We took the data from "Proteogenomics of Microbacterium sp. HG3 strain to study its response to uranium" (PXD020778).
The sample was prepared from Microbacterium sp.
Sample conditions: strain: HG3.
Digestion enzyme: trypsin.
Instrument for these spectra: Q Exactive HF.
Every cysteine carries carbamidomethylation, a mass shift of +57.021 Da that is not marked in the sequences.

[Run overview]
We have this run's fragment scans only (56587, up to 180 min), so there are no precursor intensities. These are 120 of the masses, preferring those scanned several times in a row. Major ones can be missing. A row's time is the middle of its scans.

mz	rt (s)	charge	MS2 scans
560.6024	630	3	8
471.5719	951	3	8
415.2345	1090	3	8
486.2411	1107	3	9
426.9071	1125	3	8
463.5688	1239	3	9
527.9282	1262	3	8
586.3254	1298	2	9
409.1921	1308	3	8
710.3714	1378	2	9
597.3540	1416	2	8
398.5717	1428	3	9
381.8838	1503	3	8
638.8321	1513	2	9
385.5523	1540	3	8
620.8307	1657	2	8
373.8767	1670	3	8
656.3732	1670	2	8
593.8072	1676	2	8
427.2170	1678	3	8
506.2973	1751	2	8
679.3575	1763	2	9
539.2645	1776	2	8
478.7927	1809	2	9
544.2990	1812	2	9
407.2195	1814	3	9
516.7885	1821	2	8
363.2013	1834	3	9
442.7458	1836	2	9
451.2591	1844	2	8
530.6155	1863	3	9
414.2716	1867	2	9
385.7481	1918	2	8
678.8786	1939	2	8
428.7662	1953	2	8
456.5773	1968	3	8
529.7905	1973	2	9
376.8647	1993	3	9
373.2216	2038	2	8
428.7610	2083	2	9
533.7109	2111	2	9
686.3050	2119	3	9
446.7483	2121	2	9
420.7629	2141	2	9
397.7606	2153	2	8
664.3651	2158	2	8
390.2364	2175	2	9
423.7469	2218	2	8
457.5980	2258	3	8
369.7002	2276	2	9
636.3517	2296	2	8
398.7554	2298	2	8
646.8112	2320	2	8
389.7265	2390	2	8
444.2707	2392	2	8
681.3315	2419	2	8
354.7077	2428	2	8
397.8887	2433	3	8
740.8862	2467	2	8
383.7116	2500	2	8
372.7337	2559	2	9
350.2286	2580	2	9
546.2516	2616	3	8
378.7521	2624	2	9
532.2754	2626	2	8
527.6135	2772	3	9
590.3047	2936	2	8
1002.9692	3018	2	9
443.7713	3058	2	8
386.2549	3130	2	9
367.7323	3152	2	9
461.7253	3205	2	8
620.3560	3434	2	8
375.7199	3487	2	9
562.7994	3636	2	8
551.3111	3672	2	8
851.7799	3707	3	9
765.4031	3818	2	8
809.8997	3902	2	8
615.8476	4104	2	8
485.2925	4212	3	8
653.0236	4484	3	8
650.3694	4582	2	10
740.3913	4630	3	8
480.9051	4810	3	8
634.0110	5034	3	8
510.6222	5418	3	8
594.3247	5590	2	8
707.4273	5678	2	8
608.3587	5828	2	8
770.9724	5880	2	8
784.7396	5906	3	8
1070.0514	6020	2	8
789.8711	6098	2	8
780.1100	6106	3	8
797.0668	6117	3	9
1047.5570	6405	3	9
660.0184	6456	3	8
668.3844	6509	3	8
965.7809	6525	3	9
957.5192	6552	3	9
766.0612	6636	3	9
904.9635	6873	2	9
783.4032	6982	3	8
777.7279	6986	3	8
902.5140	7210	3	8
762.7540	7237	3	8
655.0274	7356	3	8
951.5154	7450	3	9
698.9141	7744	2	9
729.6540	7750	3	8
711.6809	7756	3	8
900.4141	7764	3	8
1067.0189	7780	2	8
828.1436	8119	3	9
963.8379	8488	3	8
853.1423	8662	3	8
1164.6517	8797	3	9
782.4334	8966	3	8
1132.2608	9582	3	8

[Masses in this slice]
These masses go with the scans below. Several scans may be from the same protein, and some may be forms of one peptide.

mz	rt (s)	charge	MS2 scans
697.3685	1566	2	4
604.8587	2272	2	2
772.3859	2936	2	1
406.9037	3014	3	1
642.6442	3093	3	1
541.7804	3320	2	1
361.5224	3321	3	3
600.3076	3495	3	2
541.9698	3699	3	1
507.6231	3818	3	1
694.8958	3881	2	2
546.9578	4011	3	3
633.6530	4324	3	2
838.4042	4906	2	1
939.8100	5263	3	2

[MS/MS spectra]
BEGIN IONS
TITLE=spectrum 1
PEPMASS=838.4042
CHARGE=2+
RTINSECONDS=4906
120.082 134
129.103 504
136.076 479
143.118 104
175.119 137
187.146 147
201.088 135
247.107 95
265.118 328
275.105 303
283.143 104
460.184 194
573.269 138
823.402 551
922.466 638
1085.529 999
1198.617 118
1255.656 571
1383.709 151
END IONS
Matched peaks:
  175.119 y1+ +R
  823.402 y7+
  922.466 y8+ +V
  1085.529 y9+ +Y
  1198.617 y10+ +L
  1255.656 y11+ +G
  1383.709 y13+ +GA
  275.105 b2-H2O+
  460.184 b5-H2O+
  573.269 b6-H2O+
  265.118 a2+
  136.076 immonium Y
ID: EYGAGLYVSEMITSR (prob. 0.99)

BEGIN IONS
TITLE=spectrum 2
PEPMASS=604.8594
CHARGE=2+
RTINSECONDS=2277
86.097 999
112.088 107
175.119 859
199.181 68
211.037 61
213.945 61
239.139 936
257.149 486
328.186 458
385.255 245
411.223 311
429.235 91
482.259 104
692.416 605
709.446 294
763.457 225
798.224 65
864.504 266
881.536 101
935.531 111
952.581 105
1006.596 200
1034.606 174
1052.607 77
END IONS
Matched peaks:
  175.119 y1+ +R
  385.255 y3+ +PL
  709.446 y6+ +PAR
  881.536 y8+ +TA
  952.581 y9+ +A
  257.149 b2+ +[+42.0106]-TL
  328.186 b3+ +A
  429.235 b4+ +T
  1034.606 b10+
  692.416 y6-NH3+
  763.457 y7-NH3+
  864.504 y8-NH3+
  935.531 y9-NH3+
  239.139 b2-H2O+
  411.223 b4-H2O+
  482.259 b5-H2O+
  86.097 immonium L/I
  112.088 immonium R-NH3
ID: [+42.0106]-TLATAPARPLR (prob. 0.99)

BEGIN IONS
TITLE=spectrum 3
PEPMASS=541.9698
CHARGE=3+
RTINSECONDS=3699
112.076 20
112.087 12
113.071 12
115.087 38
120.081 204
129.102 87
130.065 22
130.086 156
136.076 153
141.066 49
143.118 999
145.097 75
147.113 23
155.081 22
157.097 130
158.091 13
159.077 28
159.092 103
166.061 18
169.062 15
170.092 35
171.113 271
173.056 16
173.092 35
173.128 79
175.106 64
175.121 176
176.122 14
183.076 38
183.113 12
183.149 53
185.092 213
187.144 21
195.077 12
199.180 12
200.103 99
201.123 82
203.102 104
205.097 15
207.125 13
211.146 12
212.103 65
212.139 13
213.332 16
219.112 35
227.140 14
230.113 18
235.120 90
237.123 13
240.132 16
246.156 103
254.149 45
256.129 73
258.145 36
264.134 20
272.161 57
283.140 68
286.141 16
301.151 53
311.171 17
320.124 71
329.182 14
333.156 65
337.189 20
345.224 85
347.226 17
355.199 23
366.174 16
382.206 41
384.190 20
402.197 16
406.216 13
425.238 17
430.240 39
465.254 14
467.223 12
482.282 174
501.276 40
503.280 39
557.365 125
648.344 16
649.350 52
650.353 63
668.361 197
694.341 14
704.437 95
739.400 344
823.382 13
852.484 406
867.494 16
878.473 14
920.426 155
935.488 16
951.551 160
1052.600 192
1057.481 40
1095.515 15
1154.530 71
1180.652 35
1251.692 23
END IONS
Matched peaks:
  175.121 y1+ +R
  246.156 y2+ +A
  345.224 y3+ +V
  482.282 y4+ +H
  668.361 y5+ +W
  739.400 y6+ +A
  852.484 y7+ +L
  951.551 y8+ +V
  1052.600 y9+ +T
  1180.652 y10+ +Q
  1251.692 y11+ +A
  171.113 b2+ +GI
  272.161 b3+ +T
  158.091 y1-NH3+
  465.254 y4-NH3+
  254.149 b3-H2O+
  355.199 b4-H2O+
  867.494 b9-H2O+
  143.118 a2+
  145.097 int. TA-CO
  155.081 int. TA-H2O
  173.092 int. TA
  173.128 int. TV-CO
  175.106 int. TT-CO
  183.113 int. TV-H2O
  185.092 int. TT-H2O
  200.103 int. AQ
  201.123 int. TV
  203.102 int. TT
  212.103 int. QT-H2O
  230.113 int. QT
  283.140 int. TAQ-H2O
  301.151 int. TAQ
  311.171 int. QTV-H2O
  329.182 int. QTV
  402.197 int. TTAQ
  112.087 immonium R-NH3
  159.092 immonium W
ID: GITTAQTVLAWHVAR (prob. 0.99)
Apparently also in the isolation window: FGDLFAPGTR [z=2] - b2+ 205.097, b3+ 320.124, y4+ 430.240, y5+ 501.276, y6+ 648.344

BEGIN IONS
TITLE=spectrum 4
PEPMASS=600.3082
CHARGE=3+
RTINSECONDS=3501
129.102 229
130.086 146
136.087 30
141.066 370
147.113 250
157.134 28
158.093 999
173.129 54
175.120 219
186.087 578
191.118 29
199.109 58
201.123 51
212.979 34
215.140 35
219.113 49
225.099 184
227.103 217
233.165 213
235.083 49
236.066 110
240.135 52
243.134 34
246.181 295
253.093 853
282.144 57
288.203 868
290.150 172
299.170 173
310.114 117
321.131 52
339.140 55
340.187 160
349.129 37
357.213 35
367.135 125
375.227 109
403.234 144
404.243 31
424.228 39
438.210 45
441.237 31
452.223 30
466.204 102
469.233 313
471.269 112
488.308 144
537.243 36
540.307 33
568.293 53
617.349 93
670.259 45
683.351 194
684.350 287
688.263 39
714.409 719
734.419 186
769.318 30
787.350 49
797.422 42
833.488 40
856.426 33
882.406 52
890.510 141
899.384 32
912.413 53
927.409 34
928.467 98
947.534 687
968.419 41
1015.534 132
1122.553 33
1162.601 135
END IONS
Matched peaks:
  147.113 y1+ +K
  246.181 y2+ +V
  375.227 y3+ +E
  488.308 y4+ +L
  617.349 y5+ +E
  714.409 y6+ +P
  1015.534 y9+ +DSV
  1162.601 y10+ +F
  186.087 b2+ +NA
  299.170 b3+ +I
  899.384 b8+
  129.102 y1-H2O+
  130.086 y1-NH3+
  357.213 y3-H2O+
  282.144 b3-NH3+
  968.419 b9-H2O+
  158.093 a2+
  321.131 int. SNH-H2O
  339.140 int. SNH
  340.187 int. PEL
  452.223 int. ISNH
  469.233 int. PELE
ID: NAISNHFDSVPELEVK (prob. 0.90)
Apparently also in the isolation window: FAALIPDGAPAR [z=2] - y1+ 175.120, b2+ 219.113, b3+ 290.150, b4+ 403.234, y5+ 471.269, y7+ 683.351

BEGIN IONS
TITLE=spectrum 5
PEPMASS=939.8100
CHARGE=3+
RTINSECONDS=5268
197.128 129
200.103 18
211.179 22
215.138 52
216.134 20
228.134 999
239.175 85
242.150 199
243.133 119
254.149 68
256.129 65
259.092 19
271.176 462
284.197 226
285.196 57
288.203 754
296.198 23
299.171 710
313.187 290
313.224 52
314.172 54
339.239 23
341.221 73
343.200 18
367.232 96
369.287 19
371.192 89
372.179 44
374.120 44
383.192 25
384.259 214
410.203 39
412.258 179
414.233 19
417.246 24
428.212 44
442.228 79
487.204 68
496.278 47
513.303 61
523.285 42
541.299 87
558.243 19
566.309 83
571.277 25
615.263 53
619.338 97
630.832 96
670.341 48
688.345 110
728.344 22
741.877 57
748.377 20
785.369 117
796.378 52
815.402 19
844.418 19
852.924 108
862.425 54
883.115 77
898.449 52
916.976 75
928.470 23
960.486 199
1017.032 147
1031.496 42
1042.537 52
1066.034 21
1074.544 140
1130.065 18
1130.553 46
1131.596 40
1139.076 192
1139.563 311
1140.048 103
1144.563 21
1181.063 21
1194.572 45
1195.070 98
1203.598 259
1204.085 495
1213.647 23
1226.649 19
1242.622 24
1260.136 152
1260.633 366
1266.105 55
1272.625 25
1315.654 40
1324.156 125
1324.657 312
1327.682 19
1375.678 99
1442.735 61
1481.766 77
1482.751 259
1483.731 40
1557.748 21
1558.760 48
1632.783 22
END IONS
Matched peaks:
  288.203 y2+ +LR
  417.246 y3+ +E
  619.338 y5+ +TT
  748.377 y6+ +E
  862.425 y7+ +N
  566.309 y9++ +LR
  630.832 y10++ +E
  1375.678 y11+ +D
  688.345 y11++
  796.378 y13++ +TD
  852.924 y14++ +L
  916.976 y15++ +K
  960.486 y16++ +S
  1017.032 y17++ +I
  1074.544 y18++ +D
  1139.076 y19++ +E
  1203.598 y20++ +E
  1260.136 y21++ +L
  1324.156 y23++ +GA
  228.134 b3+ +AVG
  299.171 b4+ +A
  412.258 b5+ +L
  541.299 b6+ +E
  670.341 b7+ +E
  785.369 b8+ +D
  898.449 b9+ +I
  1226.649 b12+ +SKL
  1442.735 b14+ +TD
  1557.748 b15+ +D
  271.176 y2-NH3+
  844.418 y7-H2O+
  1066.034 y18-NH3++
  1130.065 y19-H2O++
  1130.553 y19-NH3++
  1194.572 y20-H2O++
  1195.070 y20-NH3++
  1315.654 y23-NH3++
  523.285 b6-H2O+
  384.259 a5+
  513.303 a6+
  197.128 int. LT-H2O
  215.138 int. LT
  216.134 int. SK
  242.150 int. GAL
  243.133 int. LE
  259.092 int. EE
  314.172 int. ALE
  341.221 int. VGAL
  371.192 int. GALE
  372.179 int. LEE
  374.120 int. EED
  487.204 int. LEED
  1260.633 y21++ isotope
  1324.657 y23++ isotope
ID: AVGALEEDISKLTDDELRNETTELR (prob. 0.99)

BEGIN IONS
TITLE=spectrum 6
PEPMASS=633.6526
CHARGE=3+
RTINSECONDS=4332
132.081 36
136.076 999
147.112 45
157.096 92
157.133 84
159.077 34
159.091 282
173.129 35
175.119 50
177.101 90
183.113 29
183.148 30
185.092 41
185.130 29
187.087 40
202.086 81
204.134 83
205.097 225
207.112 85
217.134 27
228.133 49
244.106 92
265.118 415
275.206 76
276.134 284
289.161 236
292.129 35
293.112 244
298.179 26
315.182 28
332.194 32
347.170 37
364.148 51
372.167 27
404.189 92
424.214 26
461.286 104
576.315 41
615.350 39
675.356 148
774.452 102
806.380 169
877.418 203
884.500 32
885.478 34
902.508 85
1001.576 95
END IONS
Matched peaks:
  147.112 y1+ +K
  275.206 y2+ +K
  461.286 y3+ +W
  576.315 y4+ +D
  774.452 y6+ +VV
  902.508 y7+ +Q
  1001.576 y8+ +V
  293.112 b2+ +YE
  364.148 b3+ +A
  884.500 y7-H2O+
  885.478 y7-NH3+
  265.118 a2+
  228.133 int. QV
  244.106 int. GW
  292.129 int. AYG
  315.182 int. WK
  372.167 int. GWQ
  136.076 immonium Y
  159.091 immonium W
ID: YEAYGWQVQVVDWKK (prob. 0.99)

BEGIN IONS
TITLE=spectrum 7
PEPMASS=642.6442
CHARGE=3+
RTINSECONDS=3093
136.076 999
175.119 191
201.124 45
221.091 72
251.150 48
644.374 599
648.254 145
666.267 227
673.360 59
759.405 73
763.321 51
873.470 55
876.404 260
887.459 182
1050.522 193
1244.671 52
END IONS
Matched peaks:
  175.119 y1+ +R
  644.374 y6+
  759.405 y7+ +D
  887.459 y9+ +GA
  1050.522 y10+ +Y
  666.267 b6+
  763.321 b7+ +P
  876.404 b8+ +L
  648.254 b6-H2O+
  201.124 int. LS
  221.091 int. YG
  136.076 immonium Y
ID: HPCVGDPLYGADPTLSAR (prob. 0.90)

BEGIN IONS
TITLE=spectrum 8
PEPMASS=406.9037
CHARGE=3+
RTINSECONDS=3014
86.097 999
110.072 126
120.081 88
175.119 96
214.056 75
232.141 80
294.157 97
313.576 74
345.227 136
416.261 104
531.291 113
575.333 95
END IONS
Matched peaks:
  175.119 y1+ +R
  232.141 y2+ +G
  345.227 y3+ +L
  416.261 y4+ +A
  531.291 y5+ +D
  294.157 b3+ +GVH
  575.333 b6+ +PAL
  86.097 immonium L/I
  110.072 immonium H
ID: GVHPALIDALGR (prob. 0.99)

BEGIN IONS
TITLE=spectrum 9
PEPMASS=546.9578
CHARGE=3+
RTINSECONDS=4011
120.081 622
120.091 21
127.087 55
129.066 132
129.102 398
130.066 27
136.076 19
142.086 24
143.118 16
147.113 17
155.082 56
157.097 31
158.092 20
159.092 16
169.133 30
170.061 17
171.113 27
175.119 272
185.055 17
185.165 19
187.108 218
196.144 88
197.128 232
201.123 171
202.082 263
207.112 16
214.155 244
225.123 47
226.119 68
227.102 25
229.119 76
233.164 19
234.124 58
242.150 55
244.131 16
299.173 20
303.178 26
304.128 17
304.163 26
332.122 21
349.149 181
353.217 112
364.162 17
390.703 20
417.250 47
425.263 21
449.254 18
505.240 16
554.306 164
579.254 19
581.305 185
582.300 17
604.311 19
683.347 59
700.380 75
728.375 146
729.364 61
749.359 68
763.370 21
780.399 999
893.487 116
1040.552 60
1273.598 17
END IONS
Matched peaks:
  175.119 y1+ +R
  304.163 y2+ +E
  417.250 y3+ +L
  554.306 y4+ +H
  683.347 y5+ +E
  780.399 y6+ +P
  390.703 y6++
  893.487 y7+ +L
  1040.552 y8+ +F
  242.150 b2+ +QI
  299.173 b3+ +G
  158.092 y1-NH3+
  763.370 y6-NH3+
  225.123 b2-NH3+
  581.305 b6-H2O+
  728.375 b7-H2O+
  729.364 b7-NH3+
  214.155 a2+
  129.102 int. GV-CO
  143.118 int. IG-CO
  157.097 int. GV
  171.113 int. IG
  187.108 int. VS
  202.082 int. SN
  226.119 int. GVS-H2O
  227.102 int. PE
  244.131 int. GVS
  349.149 int. SNF
  364.162 int. PEH
  120.081 immonium F
ID: QIGVSNFLPEHLER (prob. 0.99)

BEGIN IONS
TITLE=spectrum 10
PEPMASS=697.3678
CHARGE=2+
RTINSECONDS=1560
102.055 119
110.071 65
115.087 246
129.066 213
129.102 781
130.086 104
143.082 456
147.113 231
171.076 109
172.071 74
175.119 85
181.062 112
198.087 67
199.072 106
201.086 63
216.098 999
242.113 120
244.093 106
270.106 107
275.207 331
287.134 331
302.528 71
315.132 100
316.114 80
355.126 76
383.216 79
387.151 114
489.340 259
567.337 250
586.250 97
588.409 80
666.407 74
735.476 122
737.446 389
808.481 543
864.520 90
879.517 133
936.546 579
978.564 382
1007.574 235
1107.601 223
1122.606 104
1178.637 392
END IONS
Matched peaks:
  175.119 y1+ +R
  383.216 y3+ +HA
  567.337 y5+ +AL
  666.407 y6+ +V
  737.446 y7+ +A
  808.481 y8+ +A
  879.517 y9+ +A
  936.546 y10+ +G
  1007.574 y11+ +A
  1122.606 y12+ +D
  143.082 b2+ +AA
  387.151 b4+ +ED
  586.250 b7+ +AGA
  115.087 a2+
  244.093 int. DAG
  315.132 int. DAGA
  316.114 int. AED
  102.055 immonium E
  110.071 immonium H
ID: AAEDAGAAAVALHAR (prob. 0.90)
Apparently also in the isolation window: TNAENEFVTIKK [z=2] - y1+ 147.113, b2+ 216.098, y2+ 275.207, b3+ 287.134, y4+ 489.340, y5+ 588.409, y6+ 735.476, y7+ 864.520, y8+ 978.564, y9+ 1107.601, y10+ 1178.637

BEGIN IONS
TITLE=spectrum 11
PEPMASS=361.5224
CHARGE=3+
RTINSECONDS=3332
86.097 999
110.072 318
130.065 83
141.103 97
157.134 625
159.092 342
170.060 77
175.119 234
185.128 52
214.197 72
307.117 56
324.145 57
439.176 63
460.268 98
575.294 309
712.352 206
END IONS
Matched peaks:
  175.119 y1+ +R
  460.268 y3+ +WV
  575.294 y4+ +D
  712.352 y5+ +H
  185.128 b2+ +AL
  157.134 a2+
  324.145 int. WH
  439.176 int. WHD
  86.097 immonium L/I
  110.072 immonium H
  159.092 immonium W
ID: ALWHDWVR (prob. 0.99)

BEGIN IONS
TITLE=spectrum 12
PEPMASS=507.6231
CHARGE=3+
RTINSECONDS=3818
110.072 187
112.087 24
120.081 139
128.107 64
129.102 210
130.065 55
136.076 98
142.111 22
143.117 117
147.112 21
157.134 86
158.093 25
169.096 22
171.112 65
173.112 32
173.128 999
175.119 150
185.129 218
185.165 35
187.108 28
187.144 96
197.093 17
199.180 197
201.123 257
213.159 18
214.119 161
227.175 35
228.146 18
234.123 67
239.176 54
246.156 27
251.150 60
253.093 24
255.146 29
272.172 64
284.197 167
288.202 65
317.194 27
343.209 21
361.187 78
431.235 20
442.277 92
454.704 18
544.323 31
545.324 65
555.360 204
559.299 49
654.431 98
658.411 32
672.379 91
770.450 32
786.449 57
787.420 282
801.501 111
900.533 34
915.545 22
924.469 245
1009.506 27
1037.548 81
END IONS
Matched peaks:
  175.119 y1+ +R
  246.156 y2+ +A
  317.194 y3+ +A
  559.299 y5+ +NQ
  672.379 y6+ +L
  924.469 y8+ +HD
  1037.548 y9+ +L
  201.123 b2+ +TV
  158.093 y1-NH3+
  228.146 y2-H2O+
  173.128 a2+
  143.117 int. AV-CO
  157.134 int. IA-CO
  171.112 int. AV
  185.129 int. IA
  185.165 int. VI-CO
  213.159 int. VI
  251.150 int. LH
  253.093 int. HD
  284.197 int. VIA
  110.072 immonium H
  112.087 immonium R-NH3
ID: TVIAVLHDLNQAAR (prob. 0.99)
Apparently also in the isolation window: VNFVLVAPR [z=2] - b2+ 214.119, y2+ 272.172, y3+ 343.209, b3+ 361.187, y4+ 442.277, y5+ 555.360, y6+ 654.431, y7+ 801.501, y8+ 915.545

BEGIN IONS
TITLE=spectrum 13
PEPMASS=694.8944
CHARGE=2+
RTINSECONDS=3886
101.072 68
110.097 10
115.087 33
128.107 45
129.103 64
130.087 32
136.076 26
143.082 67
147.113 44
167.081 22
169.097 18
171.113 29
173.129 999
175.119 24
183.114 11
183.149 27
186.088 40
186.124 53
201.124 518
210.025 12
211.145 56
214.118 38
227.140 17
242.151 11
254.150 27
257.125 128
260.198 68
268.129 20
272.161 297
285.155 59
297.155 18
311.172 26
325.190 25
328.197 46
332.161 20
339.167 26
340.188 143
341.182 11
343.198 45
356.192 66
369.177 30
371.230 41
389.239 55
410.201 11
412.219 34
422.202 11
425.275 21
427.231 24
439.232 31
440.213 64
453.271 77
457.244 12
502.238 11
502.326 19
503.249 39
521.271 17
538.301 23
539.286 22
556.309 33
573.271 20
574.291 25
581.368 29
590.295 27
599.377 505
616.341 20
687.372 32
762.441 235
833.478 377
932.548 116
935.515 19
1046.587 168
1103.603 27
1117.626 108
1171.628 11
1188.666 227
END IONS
Matched peaks:
  147.113 y1+ +K
  260.198 y2+ +L
  389.239 y3+ +E
  502.326 y4+ +L
  599.377 y5+ +P
  762.441 y6+ +Y
  833.478 y7+ +A
  932.548 y8+ +V
  1046.587 y9+ +N
  1117.626 y10+ +A
  1188.666 y11+ +A
  201.124 b2+ +TV
  272.161 b3+ +A
  343.198 b4+ +A
  457.244 b5+ +N
  556.309 b6+ +V
  129.103 y1-H2O+
  130.087 y1-NH3+
  371.230 y3-H2O+
  581.368 y5-H2O+
  1171.628 y11-NH3+
  183.114 b2-H2O+
  254.150 b3-H2O+
  325.190 b4-H2O+
  439.232 b5-H2O+
  440.213 b5-NH3+
  538.301 b6-H2O+
  539.286 b6-NH3+
  173.129 a2+
  115.087 int. AA-CO
  143.082 int. AA
  171.113 int. VA
  183.149 int. PL-CO
  186.088 int. AN
  186.124 int. NV-CO
  211.145 int. PL
  214.118 int. NV
  242.151 int. VAA
  257.125 int. AAN
  285.155 int. ANV
  332.161 int. AYP
  340.188 int. PLE
  356.192 int. VAAN
  453.271 int. PLEL
  503.249 int. YPLE
  136.076 immonium Y
ID: TVAANVAYPLELK (prob. 0.99)

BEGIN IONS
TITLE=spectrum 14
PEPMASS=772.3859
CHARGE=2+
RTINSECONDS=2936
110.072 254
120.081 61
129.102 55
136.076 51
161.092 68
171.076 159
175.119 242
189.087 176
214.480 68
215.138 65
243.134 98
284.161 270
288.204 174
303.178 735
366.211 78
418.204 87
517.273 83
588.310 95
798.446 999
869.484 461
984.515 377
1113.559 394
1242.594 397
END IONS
Matched peaks:
  175.119 y1+ +R
  303.178 y2+ +Q
  418.204 y3+ +D
  517.273 y4+ +V
  588.310 y5+ +A
  798.446 y7+ +PL
  869.484 y8+ +A
  984.515 y9+ +D
  1113.559 y10+ +E
  1242.594 y11+ +E
  189.087 b2+ +TS
  171.076 b2-H2O+
  284.161 b3-H2O+
  161.092 a2+
  215.138 int. LE-CO
  243.134 int. LE
ID: TSLEEDAPLAVDQR (prob. 0.99)

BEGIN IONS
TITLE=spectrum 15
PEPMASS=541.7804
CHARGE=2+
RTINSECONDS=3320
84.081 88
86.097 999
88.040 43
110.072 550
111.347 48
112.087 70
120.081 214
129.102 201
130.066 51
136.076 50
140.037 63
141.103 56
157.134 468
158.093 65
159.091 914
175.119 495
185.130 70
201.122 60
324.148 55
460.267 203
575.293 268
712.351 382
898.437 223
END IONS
Same neutral mass as scan 11, in a different charge state and at about the same time. Recurring here: scan 11's b2+, y1+, y3+, y4+ and y5+.
Matched peaks:
  175.119 y1+ +R
  460.267 y3+ +WV
  575.293 y4+ +D
  712.351 y5+ +H
  898.437 y6+ +W
  185.130 b2+ +AL
  158.093 y1-NH3+
  157.134 a2+
  324.148 int. WH
  86.097 immonium L/I
  88.040 immonium D
  110.072 immonium H
  112.087 immonium R-NH3
  159.091 immonium W
ID: ALWHDWVR (prob. 0.99)

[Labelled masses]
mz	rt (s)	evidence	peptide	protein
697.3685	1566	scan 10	AAEDAGAAAVALHAR	tRNA-dihydrouridine synthase (A0A4Y4B6H6)
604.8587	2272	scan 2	[+42.0106]-TLATAPARPLR	tRNA-dihydrouridine synthase (A0A4Y4B6H6)
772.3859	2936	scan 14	TSLEEDAPLAVDQR	-
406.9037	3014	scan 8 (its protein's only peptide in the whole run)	GVHPALIDALGR	Uncharacterized protein (A0AAJ5VBJ3) (rests on one peptide)
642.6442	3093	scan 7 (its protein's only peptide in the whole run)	HPCVGDPLYGADPTLSAR	Pseudouridine synthase (A0A147F111) (rests on one peptide)
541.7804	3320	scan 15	ALWHDWVR	-
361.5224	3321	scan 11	ALWHDWVR	-
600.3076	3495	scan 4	NAISNHFDSVPELEVK	-
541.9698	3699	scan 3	GITTAQTVLAWHVAR	Aldo/keto reductase (A0AAJ5VE29)
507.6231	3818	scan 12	TVIAVLHDLNQAAR	ABC transporter ATP-binding protein (A0AAJ6AQL0)
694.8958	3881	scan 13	TVAANVAYPLELK	-
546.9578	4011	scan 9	QIGVSNFLPEHLER	Aldo/keto reductase (A0AAJ5VE29)
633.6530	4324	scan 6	YEAYGWQVQVVDWKK	-
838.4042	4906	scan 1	EYGAGLYVSEMITSR	tRNA-dihydrouridine synthase (A0A4Y4B6H6)
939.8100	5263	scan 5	AVGALEEDISKLTDDELRNETTELR	-

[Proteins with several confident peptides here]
- Scans 1, 2 and 10: 3 peptides of tRNA-dihydrouridine synthase (MLI01_09050, A0A4Y4B6H6, Microbacterium maritypicum). These scans cover residues 2-12, 41-55 and 169-183 of its 384 residues.
- Scans 3 and 9: 2 peptides of Aldo/keto reductase (PWF71_07550, A0AAJ5VE29, Microbacterium maritypicum). These scans cover residues 139-152 and 214-228 of its 282 residues.